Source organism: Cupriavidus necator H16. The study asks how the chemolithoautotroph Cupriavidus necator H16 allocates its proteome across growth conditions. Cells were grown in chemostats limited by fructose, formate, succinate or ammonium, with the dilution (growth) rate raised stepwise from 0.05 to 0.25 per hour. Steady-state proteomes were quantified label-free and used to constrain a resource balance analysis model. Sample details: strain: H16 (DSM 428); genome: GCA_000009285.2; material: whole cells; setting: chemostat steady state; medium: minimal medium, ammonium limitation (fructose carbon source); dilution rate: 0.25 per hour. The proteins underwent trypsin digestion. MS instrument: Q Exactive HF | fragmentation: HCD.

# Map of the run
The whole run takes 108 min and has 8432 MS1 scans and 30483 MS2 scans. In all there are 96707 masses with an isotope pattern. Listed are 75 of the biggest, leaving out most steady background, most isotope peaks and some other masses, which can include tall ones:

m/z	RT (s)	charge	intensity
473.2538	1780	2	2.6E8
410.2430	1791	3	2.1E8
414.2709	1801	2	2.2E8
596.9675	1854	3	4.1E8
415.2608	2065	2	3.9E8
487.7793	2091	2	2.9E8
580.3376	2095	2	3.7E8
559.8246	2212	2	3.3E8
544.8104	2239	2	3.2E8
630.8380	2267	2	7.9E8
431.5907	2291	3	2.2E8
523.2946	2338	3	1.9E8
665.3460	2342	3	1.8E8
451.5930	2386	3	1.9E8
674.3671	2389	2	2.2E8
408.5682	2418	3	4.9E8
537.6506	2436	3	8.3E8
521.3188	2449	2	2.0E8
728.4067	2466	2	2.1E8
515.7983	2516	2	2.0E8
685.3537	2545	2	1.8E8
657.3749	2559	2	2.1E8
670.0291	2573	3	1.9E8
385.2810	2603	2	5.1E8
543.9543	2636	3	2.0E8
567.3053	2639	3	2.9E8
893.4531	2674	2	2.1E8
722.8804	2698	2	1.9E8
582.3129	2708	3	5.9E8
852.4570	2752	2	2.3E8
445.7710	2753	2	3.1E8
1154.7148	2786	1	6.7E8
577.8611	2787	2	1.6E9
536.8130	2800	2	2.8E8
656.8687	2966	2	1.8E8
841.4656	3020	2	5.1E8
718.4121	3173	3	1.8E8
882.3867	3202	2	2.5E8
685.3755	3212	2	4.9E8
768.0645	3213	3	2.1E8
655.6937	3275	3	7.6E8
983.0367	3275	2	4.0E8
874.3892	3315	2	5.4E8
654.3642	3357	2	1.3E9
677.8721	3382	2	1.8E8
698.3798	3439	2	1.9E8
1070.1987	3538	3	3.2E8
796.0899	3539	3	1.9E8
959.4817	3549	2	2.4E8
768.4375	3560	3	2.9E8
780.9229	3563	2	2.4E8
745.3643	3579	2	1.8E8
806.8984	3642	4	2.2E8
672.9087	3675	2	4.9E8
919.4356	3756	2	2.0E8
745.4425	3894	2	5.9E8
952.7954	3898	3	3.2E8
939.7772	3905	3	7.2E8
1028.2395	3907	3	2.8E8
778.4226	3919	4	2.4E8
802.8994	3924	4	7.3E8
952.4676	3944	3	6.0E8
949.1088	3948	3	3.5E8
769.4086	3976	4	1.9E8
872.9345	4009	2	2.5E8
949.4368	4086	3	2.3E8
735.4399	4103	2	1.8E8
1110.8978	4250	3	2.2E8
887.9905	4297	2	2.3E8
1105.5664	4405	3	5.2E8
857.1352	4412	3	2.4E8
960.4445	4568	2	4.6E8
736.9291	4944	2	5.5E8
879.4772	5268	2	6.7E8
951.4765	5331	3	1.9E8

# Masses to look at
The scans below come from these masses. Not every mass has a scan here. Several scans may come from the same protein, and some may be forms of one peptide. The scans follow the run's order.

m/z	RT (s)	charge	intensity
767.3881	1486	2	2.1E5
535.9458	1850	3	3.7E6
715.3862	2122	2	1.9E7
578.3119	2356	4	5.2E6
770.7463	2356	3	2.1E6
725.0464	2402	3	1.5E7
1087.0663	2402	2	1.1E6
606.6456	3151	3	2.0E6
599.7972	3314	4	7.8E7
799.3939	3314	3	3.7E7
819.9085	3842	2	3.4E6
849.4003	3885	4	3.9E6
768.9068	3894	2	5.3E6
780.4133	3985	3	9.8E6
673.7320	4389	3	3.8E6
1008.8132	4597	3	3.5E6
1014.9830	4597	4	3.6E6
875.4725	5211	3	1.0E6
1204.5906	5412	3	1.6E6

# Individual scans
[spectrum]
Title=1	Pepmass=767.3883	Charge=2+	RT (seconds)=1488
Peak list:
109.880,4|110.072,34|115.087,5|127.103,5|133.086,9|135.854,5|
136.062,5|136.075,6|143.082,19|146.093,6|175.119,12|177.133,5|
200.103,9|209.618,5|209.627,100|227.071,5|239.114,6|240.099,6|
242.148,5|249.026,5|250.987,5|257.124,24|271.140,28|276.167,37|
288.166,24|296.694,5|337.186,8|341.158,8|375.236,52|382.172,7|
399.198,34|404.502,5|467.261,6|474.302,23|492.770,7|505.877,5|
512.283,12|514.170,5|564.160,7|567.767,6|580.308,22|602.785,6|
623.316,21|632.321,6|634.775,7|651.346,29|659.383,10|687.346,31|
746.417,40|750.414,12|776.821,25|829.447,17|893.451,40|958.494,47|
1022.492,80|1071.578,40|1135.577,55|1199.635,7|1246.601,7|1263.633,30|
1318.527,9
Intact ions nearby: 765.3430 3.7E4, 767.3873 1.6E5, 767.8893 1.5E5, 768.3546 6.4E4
Peaks accounted for: {"y1 +R": 175.119, "y2 +T": 276.167, "y3 +V": 375.236, "y4 +V": 474.302, "y6 +NA": 659.383, "y7 +S": 746.417, "y8 +M[+15.9949]": 893.451, "y9 +E": 1022.492, "y10 +L": 1135.577, "y11 +Q": 1263.633, "y11 2+": 632.321, "b2 +AA": 143.082, "b3 +Q": 271.140, "b4 +Q": 399.198, "b5 +L": 512.283, "y8-CH4SO": 829.447, "y9-CH4SO": 958.494, "y10-CH4SO": 1071.578, "y11-CH4SO": 1199.635, "y11-NH3": 1246.601, "y12-H2O 2+": 687.346, "b4-NH3": 382.172, "b6-H2O": 623.316, "a2": 115.087, "internal-AQ": 200.103, "internal-QL": 242.148, "internal-QQ": 257.124}
Assignment: AAQQLEM[+15.9949]SNAVVTR (confidence 99%)
From: LysR family transcriptional regulator (H16_A3705, Q0K5G0)

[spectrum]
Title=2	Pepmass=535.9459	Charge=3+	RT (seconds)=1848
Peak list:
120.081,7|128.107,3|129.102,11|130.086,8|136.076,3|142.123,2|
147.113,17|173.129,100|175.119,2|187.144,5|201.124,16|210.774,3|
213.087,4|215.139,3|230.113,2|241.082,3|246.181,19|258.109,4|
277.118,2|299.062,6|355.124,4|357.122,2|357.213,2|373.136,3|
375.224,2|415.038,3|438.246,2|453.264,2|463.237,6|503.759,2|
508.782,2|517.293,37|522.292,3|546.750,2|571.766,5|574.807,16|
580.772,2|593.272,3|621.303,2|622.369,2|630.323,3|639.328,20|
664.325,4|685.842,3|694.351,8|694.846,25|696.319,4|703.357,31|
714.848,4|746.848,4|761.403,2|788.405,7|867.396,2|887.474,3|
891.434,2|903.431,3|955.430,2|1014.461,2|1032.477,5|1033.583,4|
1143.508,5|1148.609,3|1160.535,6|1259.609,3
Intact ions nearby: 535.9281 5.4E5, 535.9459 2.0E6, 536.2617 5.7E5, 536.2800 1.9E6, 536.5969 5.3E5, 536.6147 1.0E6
Peaks accounted for: {"y1 +K": 147.113, "y2 +V": 246.181, "y3 +E": 375.224, "y4 +F": 522.292, "y7 2+ +RVQ": 453.264, "y8 +Q": 1033.583, "y8 2+": 517.293, "y9 +N[+0.9840]": 1148.609, "y9 2+": 574.807, "y10 2+ +E": 639.328, "y11 2+ +Q": 703.357, "b2 +SL": 201.124, "y1-H2O": 129.102, "y1-NH3": 130.086, "y3-H2O": 357.213, "y8-NH3 2+": 508.782, "y10-H2O 2+": 630.323, "y11-H2O 2+": 694.351, "y11-NH3 2+": 694.846, "a2": 173.129, "internal-QE-CO": 230.113, "internal-QE": 258.109, "internal-FE": 277.118, "internal-QEN[+0.9840]-H2O": 355.124, "internal-QEN[+0.9840]": 373.136, "imm F": 120.081}
Assignment: SLQEN[+0.9840]QRVQFEVK (confidence 99%)
From: Cold shock-like protein CspA (H16_B2579, Q0JY13)

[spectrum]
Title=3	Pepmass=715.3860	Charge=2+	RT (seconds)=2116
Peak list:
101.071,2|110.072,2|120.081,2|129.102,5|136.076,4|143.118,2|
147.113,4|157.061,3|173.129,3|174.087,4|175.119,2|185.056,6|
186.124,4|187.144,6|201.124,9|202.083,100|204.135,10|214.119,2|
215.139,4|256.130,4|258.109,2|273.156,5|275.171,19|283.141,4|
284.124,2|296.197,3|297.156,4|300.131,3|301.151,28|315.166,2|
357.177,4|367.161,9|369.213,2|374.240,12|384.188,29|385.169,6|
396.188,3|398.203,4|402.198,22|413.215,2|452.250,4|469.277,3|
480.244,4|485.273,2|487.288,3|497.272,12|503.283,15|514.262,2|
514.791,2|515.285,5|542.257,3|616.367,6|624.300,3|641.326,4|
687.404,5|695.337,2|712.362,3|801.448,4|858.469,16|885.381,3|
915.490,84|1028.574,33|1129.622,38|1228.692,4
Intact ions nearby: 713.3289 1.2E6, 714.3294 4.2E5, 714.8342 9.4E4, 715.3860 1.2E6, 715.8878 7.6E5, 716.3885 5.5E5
Peaks accounted for: {"y1 +K": 147.113, "y2 +G": 204.135, "y3 +A": 275.171, "y4 +V": 374.240, "y5 +E": 503.283, "y6 +I": 616.367, "y7 +A": 687.404, "y8 +N": 801.448, "y9 +G": 858.469, "y10 +G": 915.490, "y11 +L": 1028.574, "y11 2+": 514.791, "y12 +T": 1129.622, "y13 +V": 1228.692, "b2 +SN": 202.083, "b3 +V": 301.151, "b4 +T": 402.198, "b5 +L": 515.285, "y1-H2O": 129.102, "y2-H2O": 186.124, "y5-H2O": 485.273, "b2-NH3": 185.056, "b3-H2O": 283.141, "b3-NH3": 284.124, "b4-H2O": 384.188, "b4-NH3": 385.169, "b5-H2O": 497.272, "a2": 174.087, "a3": 273.156, "a5": 487.288, "internal-VT-CO": 173.129, "internal-TL-CO": 187.144, "internal-VT": 201.124, "internal-NV": 214.119, "internal-TL": 215.139, "internal-NVT-H2O": 297.156, "internal-GGNA": 300.131, "internal-NVT": 315.166, "internal-EVAG": 357.177}
Assignment: SNVTLGGNAIEVAGK (confidence 99%)
From: Thiol peroxidase (tpx, Q0K6X1)

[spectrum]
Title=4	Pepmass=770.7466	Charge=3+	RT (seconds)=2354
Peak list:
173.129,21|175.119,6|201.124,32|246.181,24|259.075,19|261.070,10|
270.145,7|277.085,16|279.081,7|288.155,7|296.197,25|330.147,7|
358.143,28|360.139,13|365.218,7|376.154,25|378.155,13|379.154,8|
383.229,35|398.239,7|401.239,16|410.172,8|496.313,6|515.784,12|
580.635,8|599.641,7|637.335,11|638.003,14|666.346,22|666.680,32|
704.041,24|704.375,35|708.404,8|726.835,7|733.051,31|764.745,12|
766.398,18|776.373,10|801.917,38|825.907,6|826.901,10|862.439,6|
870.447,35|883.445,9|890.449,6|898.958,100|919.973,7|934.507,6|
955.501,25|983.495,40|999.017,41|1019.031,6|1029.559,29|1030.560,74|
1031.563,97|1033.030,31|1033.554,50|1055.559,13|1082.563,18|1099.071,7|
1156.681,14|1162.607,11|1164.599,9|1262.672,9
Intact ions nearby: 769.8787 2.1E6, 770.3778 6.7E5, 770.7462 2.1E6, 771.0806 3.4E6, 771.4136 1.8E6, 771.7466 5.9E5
Peaks accounted for: {"y2 +VK": 246.181, "y3 2+ +V": 173.129, "y13 2+": 766.398, "y14 2+ +A": 801.917, "y15 2+ +H": 870.447, "y16 2+ +G": 898.958, "y17 2+ +I": 955.501, "y18 2+ +S": 999.017, "y18 3+": 666.346, "y19 2+ +L": 1055.559, "y19 3+": 704.041, "y20 2+ +S": 1099.071, "y20 3+": 733.051, "b2 +LS": 201.124, "b4 +LS": 401.239, "b7 +IGH": 708.404, "b18 2+": 983.495, "b19 2+ +V": 1033.030, "b20 2+ +V": 1082.563, "y16-NH3 2+": 890.449, "b3-H2O": 296.197, "b4-H2O": 383.229, "b5-H2O": 496.313, "parent-H2O 3+": 764.745, "internal-SLS-H2O": 270.145, "internal-SLS": 288.155, "y18 3+ M+1": 666.680, "y19 3+ M+1": 704.375}
Assignment: LSLSIGHATC[+57.0215]LQGDRLNEVVK (confidence 99%)
From: Diguanylate cyclase (H16_A0969, Q0KD09)

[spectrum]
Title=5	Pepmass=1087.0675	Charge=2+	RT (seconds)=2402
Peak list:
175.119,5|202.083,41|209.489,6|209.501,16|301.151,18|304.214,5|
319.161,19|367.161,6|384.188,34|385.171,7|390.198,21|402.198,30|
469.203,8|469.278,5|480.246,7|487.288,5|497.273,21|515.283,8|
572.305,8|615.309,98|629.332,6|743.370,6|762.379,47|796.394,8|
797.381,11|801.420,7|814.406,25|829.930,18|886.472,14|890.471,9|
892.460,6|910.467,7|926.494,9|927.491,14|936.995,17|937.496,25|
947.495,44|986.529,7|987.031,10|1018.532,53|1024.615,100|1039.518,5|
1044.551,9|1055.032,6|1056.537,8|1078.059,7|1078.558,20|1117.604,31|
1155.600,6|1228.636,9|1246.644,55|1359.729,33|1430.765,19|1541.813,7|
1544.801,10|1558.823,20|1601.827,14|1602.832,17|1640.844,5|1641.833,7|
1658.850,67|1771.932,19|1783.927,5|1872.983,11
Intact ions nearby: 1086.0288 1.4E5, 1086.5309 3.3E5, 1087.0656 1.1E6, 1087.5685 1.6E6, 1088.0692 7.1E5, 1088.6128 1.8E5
Relative to scan 3, the neutral mass is about 743.36 Da heavier. Shared peaks include that scan's b2, b3, b4 and b5. Shifted by that mass: that scan's y1 to 890.471 (y8 here), y2 to 947.495 (y9 here), y3 to 1018.532 (y10 here), y4 to 1117.604 (y11 here), y5 to 1246.644 (y12 here).
Peaks accounted for: {"y3 +GDK": 319.161, "y4 +A": 390.198, "y6 +PQ": 615.309, "y7 +F": 762.379, "y8 +K": 890.471, "y9 +G": 947.495, "y10 +A": 1018.532, "y11 +V": 1117.604, "y12 +E": 1246.644, "y13 +I": 1359.729, "y14 +A": 1430.765, "y15 +N": 1544.801, "y16 +G": 1601.827, "y16 2+": 801.420, "y17 +G": 1658.850, "y17 2+": 829.930, "y18 +L": 1771.932, "y18 2+": 886.472, "y19 +T": 1872.983, "y19 2+": 936.995, "y20 2+ +V": 986.529, "b2 +SN": 202.083, "b3 +V": 301.151, "b4 +T": 402.198, "b5 +L": 515.283, "b6 +G": 572.305, "b8 +GN": 743.370, "b9 +A": 814.406, "b10 +I": 927.491, "b11 +E": 1056.537, "b12 +V": 1155.600, "b16": 1558.823, "b18 +PQ": 1783.927, "y12-H2O": 1228.636, "y17-H2O": 1640.844, "y17-NH3": 1641.833, "b4-H2O": 384.188, "b4-NH3": 385.171, "b5-H2O": 497.273, "b9-H2O": 796.394, "b9-NH3": 797.381, "b10-NH3": 910.467, "a5": 487.288, "parent-H2O 2+": 1078.059, "parent-NH3 2+": 1078.558, "internal-PQAGD": 469.203, "y19 2+ M+1": 937.496, "y20 2+ M+1": 987.031, "y16 M+1": 1602.832}
Assignment: SNVTLGGNAIEVAGKFPQAGDK (confidence 99%)
From: Thiol peroxidase (tpx, Q0K6X1)

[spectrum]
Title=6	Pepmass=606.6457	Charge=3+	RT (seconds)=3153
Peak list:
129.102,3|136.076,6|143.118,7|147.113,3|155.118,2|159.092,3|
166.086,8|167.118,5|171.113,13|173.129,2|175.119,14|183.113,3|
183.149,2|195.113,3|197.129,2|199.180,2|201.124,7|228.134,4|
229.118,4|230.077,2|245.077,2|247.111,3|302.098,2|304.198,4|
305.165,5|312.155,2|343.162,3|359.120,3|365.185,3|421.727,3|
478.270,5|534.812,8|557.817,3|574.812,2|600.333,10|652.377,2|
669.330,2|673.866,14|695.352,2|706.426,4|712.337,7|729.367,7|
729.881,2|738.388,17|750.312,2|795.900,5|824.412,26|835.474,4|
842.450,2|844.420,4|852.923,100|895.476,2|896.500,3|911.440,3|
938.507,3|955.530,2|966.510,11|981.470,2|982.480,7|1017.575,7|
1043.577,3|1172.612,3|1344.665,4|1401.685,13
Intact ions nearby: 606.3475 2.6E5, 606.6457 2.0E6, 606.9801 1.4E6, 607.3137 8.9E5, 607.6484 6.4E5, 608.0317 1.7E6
Peaks accounted for: {"y1 +R": 175.119, "y6": 729.367, "y6 2+": 365.185, "y7 +L": 842.450, "y7 2+": 421.727, "y8 +L": 955.530, "y8 2+": 478.270, "y9 2+ +I": 534.812, "y10 2+ +M": 600.333, "y11 2+ +F": 673.866, "y12 2+ +E": 738.388, "y13 2+ +D": 795.900, "y14 2+ +G": 824.412, "y15 2+ +G": 852.923, "b2 +IG": 171.113, "b3 +G": 228.134, "b4 +D": 343.162, "b7 +EFM": 750.312, "y6-NH3": 712.337, "y8-NH3": 938.507, "y12-NH3 2+": 729.881, "a2": 143.118, "internal-GGD": 230.077, "internal-DE": 245.077, "internal-GDE": 302.098, "internal-GGDE": 359.120}
Assignment: IGGDEFMILLPGRDER (confidence 99%)
From: Diguanylate cyclase (H16_A0969, Q0KD09)

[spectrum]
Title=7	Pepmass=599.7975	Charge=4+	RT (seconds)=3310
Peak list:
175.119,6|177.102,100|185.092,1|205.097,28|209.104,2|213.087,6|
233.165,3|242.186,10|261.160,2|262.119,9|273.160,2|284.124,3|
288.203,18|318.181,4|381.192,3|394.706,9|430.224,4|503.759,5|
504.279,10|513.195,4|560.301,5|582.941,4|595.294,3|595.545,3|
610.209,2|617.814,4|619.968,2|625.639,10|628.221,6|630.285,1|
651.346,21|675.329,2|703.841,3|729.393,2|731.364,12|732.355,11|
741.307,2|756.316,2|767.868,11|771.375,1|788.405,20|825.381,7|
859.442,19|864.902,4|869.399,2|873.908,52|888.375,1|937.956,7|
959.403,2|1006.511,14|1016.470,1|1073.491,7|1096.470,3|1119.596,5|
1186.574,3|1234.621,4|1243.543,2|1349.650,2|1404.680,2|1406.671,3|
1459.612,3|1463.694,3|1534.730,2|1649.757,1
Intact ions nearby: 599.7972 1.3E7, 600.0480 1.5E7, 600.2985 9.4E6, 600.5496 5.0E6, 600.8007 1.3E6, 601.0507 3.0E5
Peaks accounted for: {"y1 +R": 175.119, "y2 +I": 288.203, "y4 +SE": 504.279, "y5 +F": 651.346, "y6 +H": 788.405, "y6 2+": 394.706, "y7 +A": 859.442, "y7 2+": 430.224, "y8 +F": 1006.511, "y8 2+": 503.759, "y9 +L": 1119.596, "y9 2+": 560.301, "y10 +D": 1234.621, "y10 2+": 617.814, "y11 +D": 1349.650, "y11 2+": 675.329, "y12 +G": 1406.671, "y12 2+": 703.841, "y13 +G": 1463.694, "y13 2+": 732.355, "y14 +A": 1534.730, "y14 2+": 767.868, "y15 +D": 1649.757, "y15 2+": 825.381, "y16 2+ +P": 873.908, "y16 3+": 582.941, "y17 2+ +K": 937.956, "y17 3+": 625.639, "y20 3+ +GFI": 731.364, "b2 +GF": 205.097, "b3 +G": 262.119, "y6-NH3": 771.375, "b13-H2O 2+": 630.285, "b17-NH3 2+": 864.902, "a2": 177.102, "parent-H2O 4+": 595.294, "parent-NH3 4+": 595.545, "internal-PD-CO": 185.092, "internal-AH": 209.104, "internal-PD": 213.087, "internal-FI-CO": 233.165, "internal-IK": 242.186, "internal-FI": 261.160, "internal-PDA": 284.124, "internal-GFI": 318.181, "internal-PDAGGD": 513.195}
Assignment: GFGFIKPDAGGDDLFAHFSEIR (confidence 99%)
From: Cold shock-like protein CspA (H16_B2579, Q0JY13)

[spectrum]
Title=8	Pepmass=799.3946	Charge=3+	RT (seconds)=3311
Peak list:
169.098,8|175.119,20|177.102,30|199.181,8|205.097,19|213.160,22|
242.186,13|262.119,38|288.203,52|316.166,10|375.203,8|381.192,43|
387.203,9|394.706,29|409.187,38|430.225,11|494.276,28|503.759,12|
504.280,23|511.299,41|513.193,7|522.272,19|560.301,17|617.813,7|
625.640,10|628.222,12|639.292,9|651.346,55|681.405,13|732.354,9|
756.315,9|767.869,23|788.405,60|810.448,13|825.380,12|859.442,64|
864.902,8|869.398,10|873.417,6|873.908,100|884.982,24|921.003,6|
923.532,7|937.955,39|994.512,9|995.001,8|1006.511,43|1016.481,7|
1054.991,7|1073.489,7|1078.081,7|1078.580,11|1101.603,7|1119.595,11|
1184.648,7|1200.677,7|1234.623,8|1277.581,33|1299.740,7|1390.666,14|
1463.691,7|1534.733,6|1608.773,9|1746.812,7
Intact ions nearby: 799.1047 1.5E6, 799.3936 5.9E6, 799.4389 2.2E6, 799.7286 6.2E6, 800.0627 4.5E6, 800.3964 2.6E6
The same neutral mass as scan 7, at another charge and at about the same time. The peaks in common include that scan's y10 2+, y13, y13 2+, y14, y14 2+, y15 2+, y16 2+ and y17 2+.
Peaks accounted for: {"y1 +R": 175.119, "y2 +I": 288.203, "y4 +SE": 504.280, "y5 +F": 651.346, "y6 +H": 788.405, "y6 2+": 394.706, "y7 +A": 859.442, "y7 2+": 430.225, "y8 +F": 1006.511, "y8 2+": 503.759, "y9 +L": 1119.595, "y9 2+": 560.301, "y10 +D": 1234.623, "y10 2+": 617.813, "y13 +GGD": 1463.691, "y13 2+": 732.354, "y14 +A": 1534.733, "y14 2+": 767.869, "y15 2+ +D": 825.380, "y16 +P": 1746.812, "y16 2+": 873.908, "y17 2+ +K": 937.955, "b2 +GF": 205.097, "b3 +G": 262.119, "b4 +F": 409.187, "b5 +I": 522.272, "b13": 1277.581, "b13 2+": 639.292, "b14 +L": 1390.666, "b16 +FA": 1608.773, "b17 2+ +H": 873.417, "b20 2+ +FSE": 1054.991, "b17-NH3 2+": 864.902, "a2": 177.102, "a4": 381.192, "a5": 494.276, "internal-IK": 242.186, "internal-PDAGGD": 513.193}
Assignment: GFGFIKPDAGGDDLFAHFSEIR (confidence 99%)
From: Cold shock-like protein CspA (H16_B2579, Q0JY13)
Apparently also in the isolation window: LLGEFNLEGIPPAAR (2+), giving y5 511.299, y7 681.405, y8 810.448, y9 923.532, y11 1184.648

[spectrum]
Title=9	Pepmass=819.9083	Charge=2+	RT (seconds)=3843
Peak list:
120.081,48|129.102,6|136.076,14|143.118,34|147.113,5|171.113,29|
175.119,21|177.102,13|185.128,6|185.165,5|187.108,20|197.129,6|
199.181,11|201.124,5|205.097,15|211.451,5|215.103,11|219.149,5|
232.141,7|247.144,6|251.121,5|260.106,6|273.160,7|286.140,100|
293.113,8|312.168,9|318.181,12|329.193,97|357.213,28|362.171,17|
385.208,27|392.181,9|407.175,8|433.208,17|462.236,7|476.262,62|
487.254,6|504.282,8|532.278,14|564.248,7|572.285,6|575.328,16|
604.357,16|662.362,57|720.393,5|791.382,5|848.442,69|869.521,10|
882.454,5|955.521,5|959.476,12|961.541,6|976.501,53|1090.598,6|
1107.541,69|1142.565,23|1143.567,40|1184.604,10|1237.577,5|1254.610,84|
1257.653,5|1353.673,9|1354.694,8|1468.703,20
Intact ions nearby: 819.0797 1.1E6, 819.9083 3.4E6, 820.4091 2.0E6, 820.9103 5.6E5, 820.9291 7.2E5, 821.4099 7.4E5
Peaks accounted for: {"y1 +R": 175.119, "y2 +G": 232.141, "y3 +P": 329.193, "y4 +F": 476.262, "y5 +V": 575.328, "y6 +S": 662.362, "y7 +W": 848.442, "y8 +Q": 976.501, "y9 +M": 1107.541, "y10 +F": 1254.610, "y11 +V": 1353.673, "y12 +D": 1468.703, "b2 +AV": 171.113, "b3 +D": 286.140, "b4 +V": 385.208, "b5 +F": 532.278, "b7 +MQ": 791.382, "y3-NH3": 312.168, "y8-NH3": 959.476, "y10-NH3": 1237.577, "a2": 143.118, "a4": 357.213, "a5": 504.282, "internal-SV": 187.108, "internal-VD": 215.103, "internal-VF-CO": 219.149, "internal-VF": 247.144, "internal-MQ": 260.106, "internal-DVF": 362.171, "internal-FMQ": 407.175, "imm F": 120.081}
Assignment: AVDVFMQWSVFPGR (confidence 99%)
From: Diguanylate cyclase (H16_A0969, Q0KD09)

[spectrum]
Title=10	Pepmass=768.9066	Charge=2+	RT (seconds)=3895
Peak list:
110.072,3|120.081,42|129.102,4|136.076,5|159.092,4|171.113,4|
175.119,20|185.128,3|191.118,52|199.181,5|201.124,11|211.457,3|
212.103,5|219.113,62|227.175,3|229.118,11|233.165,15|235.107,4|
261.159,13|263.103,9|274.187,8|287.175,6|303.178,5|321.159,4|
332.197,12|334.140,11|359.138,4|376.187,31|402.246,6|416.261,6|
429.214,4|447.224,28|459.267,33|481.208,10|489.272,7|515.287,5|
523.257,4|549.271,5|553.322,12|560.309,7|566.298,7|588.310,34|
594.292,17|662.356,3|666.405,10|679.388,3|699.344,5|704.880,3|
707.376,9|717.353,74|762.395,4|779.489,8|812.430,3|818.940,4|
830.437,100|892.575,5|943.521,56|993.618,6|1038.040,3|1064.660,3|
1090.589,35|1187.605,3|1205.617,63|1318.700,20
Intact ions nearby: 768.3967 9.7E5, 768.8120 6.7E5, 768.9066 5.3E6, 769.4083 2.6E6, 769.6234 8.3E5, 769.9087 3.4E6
Peaks accounted for: {"y1 +R": 175.119, "y2 +V": 274.187, "y3 +Q": 402.246, "y4 +G": 459.267, "y5 +E": 588.310, "y6 +E": 717.353, "y7 +L": 830.437, "y8 +L": 943.521, "y9 +F": 1090.589, "y10 +D": 1205.617, "y11 +I": 1318.700, "b2 +AF": 219.113, "b3 +I": 332.197, "b4 +D": 447.224, "b5 +F": 594.292, "b6 +L": 707.376, "y6-H2O": 699.344, "y7-H2O": 812.430, "y10-H2O": 1187.605, "b4-H2O": 429.214, "a2": 191.118, "a5": 566.298, "internal-LL-CO": 199.181, "internal-ID-CO": 201.124, "internal-LL": 227.175, "internal-ID": 229.118, "internal-FI-CO": 233.165, "internal-DF-CO": 235.107, "internal-FI": 261.159, "internal-DF": 263.103, "internal-FID": 376.187, "internal-IDFL": 489.272, "internal-FIDF": 523.257, "imm F": 120.081}
Assignment: AFIDFLLEEGQVR (confidence 99%)
From: LysR family transcriptional regulator (H16_A3705, Q0K5G0)

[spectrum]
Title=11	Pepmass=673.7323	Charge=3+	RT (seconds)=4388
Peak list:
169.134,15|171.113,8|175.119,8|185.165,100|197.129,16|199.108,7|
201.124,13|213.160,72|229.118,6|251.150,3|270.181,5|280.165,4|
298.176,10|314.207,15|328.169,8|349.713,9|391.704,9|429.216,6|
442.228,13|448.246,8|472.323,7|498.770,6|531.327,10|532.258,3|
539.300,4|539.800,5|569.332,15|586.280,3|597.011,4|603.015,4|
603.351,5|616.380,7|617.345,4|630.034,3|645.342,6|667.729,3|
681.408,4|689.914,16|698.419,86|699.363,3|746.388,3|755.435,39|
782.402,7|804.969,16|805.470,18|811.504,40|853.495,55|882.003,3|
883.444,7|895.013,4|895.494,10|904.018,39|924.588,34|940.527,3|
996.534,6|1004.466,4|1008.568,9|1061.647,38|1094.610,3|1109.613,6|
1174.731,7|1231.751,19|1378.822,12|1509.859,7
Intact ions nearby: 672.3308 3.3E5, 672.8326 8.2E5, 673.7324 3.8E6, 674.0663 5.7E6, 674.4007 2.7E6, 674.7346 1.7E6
Peaks accounted for: {"y1 +R": 175.119, "y4 +LLA": 472.323, "y6 +PE": 698.419, "y6 2+": 349.713, "y7 +L": 811.504, "y8 +L": 924.588, "y9 +H": 1061.647, "y9 2+": 531.327, "y10 +L": 1174.731, "y11 +G": 1231.751, "y11 2+": 616.380, "y12 +F": 1378.822, "y12 2+": 689.914, "y13 +M": 1509.859, "y13 2+": 755.435, "y14 2+ +V": 804.969, "y15 2+ +P": 853.495, "y15 3+": 569.332, "y16 2+ +T": 904.018, "y16 3+": 603.015, "b2 +LV": 213.160, "b3 +T": 314.207, "y16-H2O 2+": 895.013, "b9-H2O": 940.527, "b10-H2O 2+": 539.300, "a2": 185.165, "parent-H2O 3+": 667.729, "internal-PV-CO": 169.134, "internal-GL": 171.113, "internal-PV": 197.129, "internal-TP": 199.108, "internal-VT": 201.124, "internal-LH": 251.150, "internal-VTP-H2O": 280.165, "internal-VTP": 298.176, "internal-PVM": 328.169, "internal-TPVM": 429.216, "internal-PVMFG": 532.258, "internal-PVMFGL": 645.342, "b10-H2O 2+ M+1": 539.800, "y16 3+ M+1": 603.351, "y14 2+ M+1": 805.470}
Assignment: LVTPVMFGLHLLPELLAR (confidence 99%)
From: LysR family transcriptional regulator (H16_A3705, Q0K5G0)

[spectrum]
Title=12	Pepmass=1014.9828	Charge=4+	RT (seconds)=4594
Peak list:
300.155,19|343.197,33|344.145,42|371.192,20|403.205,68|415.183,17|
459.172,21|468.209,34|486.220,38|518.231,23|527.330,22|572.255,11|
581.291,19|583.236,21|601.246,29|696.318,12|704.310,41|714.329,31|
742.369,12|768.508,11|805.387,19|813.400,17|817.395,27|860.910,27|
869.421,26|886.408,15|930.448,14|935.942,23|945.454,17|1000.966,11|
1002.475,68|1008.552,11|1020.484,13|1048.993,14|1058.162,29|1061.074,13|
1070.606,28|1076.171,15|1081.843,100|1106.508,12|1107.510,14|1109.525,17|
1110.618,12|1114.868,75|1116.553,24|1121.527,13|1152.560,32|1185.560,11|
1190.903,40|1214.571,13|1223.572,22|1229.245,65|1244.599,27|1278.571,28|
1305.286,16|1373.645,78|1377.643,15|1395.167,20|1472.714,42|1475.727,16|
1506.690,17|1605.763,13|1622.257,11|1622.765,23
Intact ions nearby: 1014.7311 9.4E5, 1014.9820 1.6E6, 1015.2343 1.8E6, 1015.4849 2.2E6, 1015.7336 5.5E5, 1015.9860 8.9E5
Peaks accounted for: {"y4": 403.205, "y5 +D": 518.231, "y6 +W": 704.310, "y7 +L": 817.395, "y8 +Q": 945.454, "y9 +G": 1002.475, "y11 +EL": 1244.599, "y12 +E": 1373.645, "y13 +V": 1472.714, "y14 2+ +H": 805.387, "y15 2+ +Q": 869.421, "y18 2+ +MLD": 1048.993, "y19 2+ +D": 1106.508, "y27 3+": 1058.162, "y28 2+ +A": 1622.257, "y28 3+": 1081.843, "y29 3+ +V": 1114.868, "y30 3+ +L": 1152.560, "y31 3+ +D": 1190.903, "y32 3+ +D": 1229.245, "y34 3+ +DL": 1305.286, "b4": 371.192, "b5 +D": 486.220, "b6 +D": 601.246, "b7 +L": 714.329, "b8 +V": 813.400, "y6-NH3 2+": 344.145, "y15-NH3 2+": 860.910, "b5-H2O": 468.209, "b6-H2O": 583.236, "b7-H2O": 696.318, "a4": 343.197, "internal-ADL": 300.155, "internal-ADLD": 415.183, "internal-DLDD": 459.172, "y28 2+ M+1": 1622.765}
Assignment: AADLDDLVANLDTVFRDDMLDQHVEELGQLWDGGNR as its M+1 isotope (confidence 99%)
From: Diguanylate cyclase (H16_A0969, Q0KD09)

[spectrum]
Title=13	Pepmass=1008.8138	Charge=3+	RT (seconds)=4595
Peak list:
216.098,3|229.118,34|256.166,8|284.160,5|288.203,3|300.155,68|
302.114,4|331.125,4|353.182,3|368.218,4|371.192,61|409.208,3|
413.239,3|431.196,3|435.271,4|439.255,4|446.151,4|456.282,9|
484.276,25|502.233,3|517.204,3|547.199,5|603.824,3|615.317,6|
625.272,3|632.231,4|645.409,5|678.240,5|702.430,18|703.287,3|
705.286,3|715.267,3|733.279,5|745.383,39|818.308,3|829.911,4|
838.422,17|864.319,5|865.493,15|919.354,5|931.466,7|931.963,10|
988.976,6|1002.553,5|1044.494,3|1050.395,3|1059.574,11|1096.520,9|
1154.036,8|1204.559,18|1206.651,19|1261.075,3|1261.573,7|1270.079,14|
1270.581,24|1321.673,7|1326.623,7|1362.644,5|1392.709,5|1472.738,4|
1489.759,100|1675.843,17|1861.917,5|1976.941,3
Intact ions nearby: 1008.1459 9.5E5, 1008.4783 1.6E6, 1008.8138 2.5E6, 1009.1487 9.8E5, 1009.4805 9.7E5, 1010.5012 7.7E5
Peaks accounted for: none
Assignment: not identified

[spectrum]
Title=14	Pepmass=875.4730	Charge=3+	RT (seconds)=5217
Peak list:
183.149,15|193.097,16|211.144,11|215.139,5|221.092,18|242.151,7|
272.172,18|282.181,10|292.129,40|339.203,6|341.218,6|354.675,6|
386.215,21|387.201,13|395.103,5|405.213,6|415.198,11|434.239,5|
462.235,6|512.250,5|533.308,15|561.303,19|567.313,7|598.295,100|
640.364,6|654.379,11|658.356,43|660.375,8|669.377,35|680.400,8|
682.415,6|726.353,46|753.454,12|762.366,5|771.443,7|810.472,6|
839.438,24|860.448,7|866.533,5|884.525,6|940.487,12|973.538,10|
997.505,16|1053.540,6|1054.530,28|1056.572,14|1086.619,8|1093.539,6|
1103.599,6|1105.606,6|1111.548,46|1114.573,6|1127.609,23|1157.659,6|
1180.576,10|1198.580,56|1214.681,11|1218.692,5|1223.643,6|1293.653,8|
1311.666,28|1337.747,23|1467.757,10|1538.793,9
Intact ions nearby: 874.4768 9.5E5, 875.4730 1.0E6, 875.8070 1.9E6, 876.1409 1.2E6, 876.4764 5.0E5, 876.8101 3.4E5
Peaks accounted for: {"y2 +PR": 272.172, "y3 +N": 386.215, "y5 +PD": 598.295, "y6 +Q": 726.353, "y7 +I": 839.438, "y8 +T": 940.487, "y9 +G": 997.505, "y10 +G": 1054.530, "y11 +G": 1111.548, "y12 +S": 1198.580, "y13 +L": 1311.666, "y15 +GV": 1467.757, "y16 +A": 1538.793, "b2 +GY": 221.092, "b3 +A": 292.129, "b4 +L": 405.213, "b5 +G": 462.235, "b6 +V": 561.303, "b7 +V": 660.375, "b9 +AE": 860.448, "b10 +L": 973.538, "b11 +L": 1086.619, "b12 +A": 1157.659, "b13 +G": 1214.681, "y6-H2O 2+": 354.675, "y11-H2O": 1093.539, "y12-H2O": 1180.576, "y13-H2O": 1293.653, "b4-H2O": 387.201, "a2": 193.097, "a5": 434.239, "a6": 533.308, "internal-TI": 215.139, "internal-IQ": 242.151, "internal-IQP": 339.203, "internal-ALGV": 341.218}
Assignment: GYALGVVAELLAGVLSGGGTIQPDNPR (confidence 99%)
From: L-lactate dehydrogenase (ldh, Q07251)

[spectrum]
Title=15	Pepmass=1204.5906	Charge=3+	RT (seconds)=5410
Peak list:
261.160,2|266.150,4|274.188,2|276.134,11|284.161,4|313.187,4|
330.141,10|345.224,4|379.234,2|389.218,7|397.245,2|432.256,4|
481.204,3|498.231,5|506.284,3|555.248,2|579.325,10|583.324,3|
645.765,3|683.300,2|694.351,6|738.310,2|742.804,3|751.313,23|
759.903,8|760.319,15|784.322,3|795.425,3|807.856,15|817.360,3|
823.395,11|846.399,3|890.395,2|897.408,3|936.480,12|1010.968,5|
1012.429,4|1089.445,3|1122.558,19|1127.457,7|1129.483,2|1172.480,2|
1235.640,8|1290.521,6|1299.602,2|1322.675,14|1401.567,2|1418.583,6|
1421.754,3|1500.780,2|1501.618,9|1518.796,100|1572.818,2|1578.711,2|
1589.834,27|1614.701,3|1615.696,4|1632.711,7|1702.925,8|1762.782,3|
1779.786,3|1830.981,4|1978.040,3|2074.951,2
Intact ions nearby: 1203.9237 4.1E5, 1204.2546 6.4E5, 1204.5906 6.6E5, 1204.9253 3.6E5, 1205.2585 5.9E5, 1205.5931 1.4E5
Peaks accounted for: {"y2 +VR": 274.188, "y3 +A": 345.224, "y4 +S": 432.256, "y5 +F": 579.325, "y6 +D": 694.351, "y7 +E": 823.395, "y8 +L": 936.480, "y9 +W": 1122.558, "y10 +L": 1235.640, "y11 +S": 1322.675, "y12 +V": 1421.754, "y13 +P": 1518.796, "y13 2+": 759.903, "y14 +A": 1589.834, "y14 2+": 795.425, "y15 +L": 1702.925, "y16 +Q": 1830.981, "y17 +F": 1978.040, "b4": 330.141, "b6 +PA": 498.231, "b7 +G": 555.248, "b9 +NN[+0.9840]": 784.322, "b10 +L": 897.408, "b11 +D": 1012.429, "b12 +D": 1127.457, "b13 +Y": 1290.521, "b14 +Q": 1418.583, "b16 +TL": 1632.711, "b17 +F": 1779.786, "y13-H2O": 1500.780, "y14-NH3": 1572.818, "b6-NH3": 481.204, "b14-NH3": 1401.567, "b15-H2O": 1501.618, "b16-H2O": 1614.701, "b16-NH3": 1615.696, "b20-NH3": 2074.951, "internal-LF": 261.160, "internal-PVS-H2O": 266.150, "internal-FQ": 276.134, "internal-PVS": 284.161, "internal-QLA": 313.187, "internal-LFQ": 389.218, "internal-PVSL": 397.245, "internal-PVSLW": 583.324}
Assignment: SAGNPAGNN[+0.9840]LDDYQTLFQLAPVSLWLEDFSAVR as its M+2 isotope (confidence 50%); SAGNPAGN[+0.9840]NLDDYQTLFQLAPVSLWLEDFSAVR as its M+2 isotope (confidence 40%)
From: Diguanylate cyclase (H16_A0969, Q0KD09)

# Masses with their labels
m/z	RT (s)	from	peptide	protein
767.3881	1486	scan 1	AAQQLEM[+15.9949]SNAVVTR	LysR family transcriptional regulator (Q0K5G0)
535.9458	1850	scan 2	SLQEN[+0.9840]QRVQFEVK	Cold shock-like protein CspA (Q0JY13)
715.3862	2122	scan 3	SNVTLGGNAIEVAGK	tpx
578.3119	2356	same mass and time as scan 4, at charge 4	LSLSIGHATC[+57.0215]LQGDRLNEVVK	Diguanylate cyclase (Q0KD09)
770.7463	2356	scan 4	LSLSIGHATC[+57.0215]LQGDRLNEVVK	Diguanylate cyclase (Q0KD09)
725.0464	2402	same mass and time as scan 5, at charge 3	SNVTLGGNAIEVAGKFPQAGDK	tpx
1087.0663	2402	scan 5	SNVTLGGNAIEVAGKFPQAGDK	tpx
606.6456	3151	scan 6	IGGDEFMILLPGRDER	Diguanylate cyclase (Q0KD09)
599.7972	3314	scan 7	GFGFIKPDAGGDDLFAHFSEIR	Cold shock-like protein CspA (Q0JY13)
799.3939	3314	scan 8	GFGFIKPDAGGDDLFAHFSEIR	Cold shock-like protein CspA (Q0JY13)
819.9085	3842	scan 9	AVDVFMQWSVFPGR	Diguanylate cyclase (Q0KD09)
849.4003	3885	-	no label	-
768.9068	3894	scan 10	AFIDFLLEEGQVR	LysR family transcriptional regulator (Q0K5G0)
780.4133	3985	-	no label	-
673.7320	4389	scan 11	LVTPVMFGLHLLPELLAR	LysR family transcriptional regulator (Q0K5G0)
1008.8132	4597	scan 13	no label	-
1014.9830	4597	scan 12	AADLDDLVANLDTVFRDDMLDQHVEELGQLWDGGNR as its M+1 isotope	Diguanylate cyclase (Q0KD09)
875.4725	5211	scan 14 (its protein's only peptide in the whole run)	GYALGVVAELLAGVLSGGGTIQPDNPR	ldh (rests on one peptide)
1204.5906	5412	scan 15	SAGNPAGNN[+0.9840]LDDYQTLFQLAPVSLWLEDFSAVR as its M+2 isotope (uncertain)	Diguanylate cyclase (Q0KD09)

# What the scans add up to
- Scans 1, 10 and 11: 3 peptides of LysR family transcriptional regulator (H16_A3705, Q0K5G0). These scans cover residues 22-35, 96-113 and 284-296 of its 315 residues.
- Scans 2, 7 and 8: 2 peptides of Cold shock-like protein CspA (H16_B2579, Q0JY13). These scans cover residues 31-52 and 58-70 of its 98 residues.
- Scans 3 and 5: 2 peptides of Thiol peroxidase (tpx, Q0K6X1). These scans cover residues 2-23 of its 166 residues.
- Scans 4, 6, 9, 12 and 15: 5 peptides of Diguanylate cyclase (H16_A0969, Q0KD09). These scans cover residues 13-45, 92-127, 301-314, 417-432 and 457-477 of its 501 residues.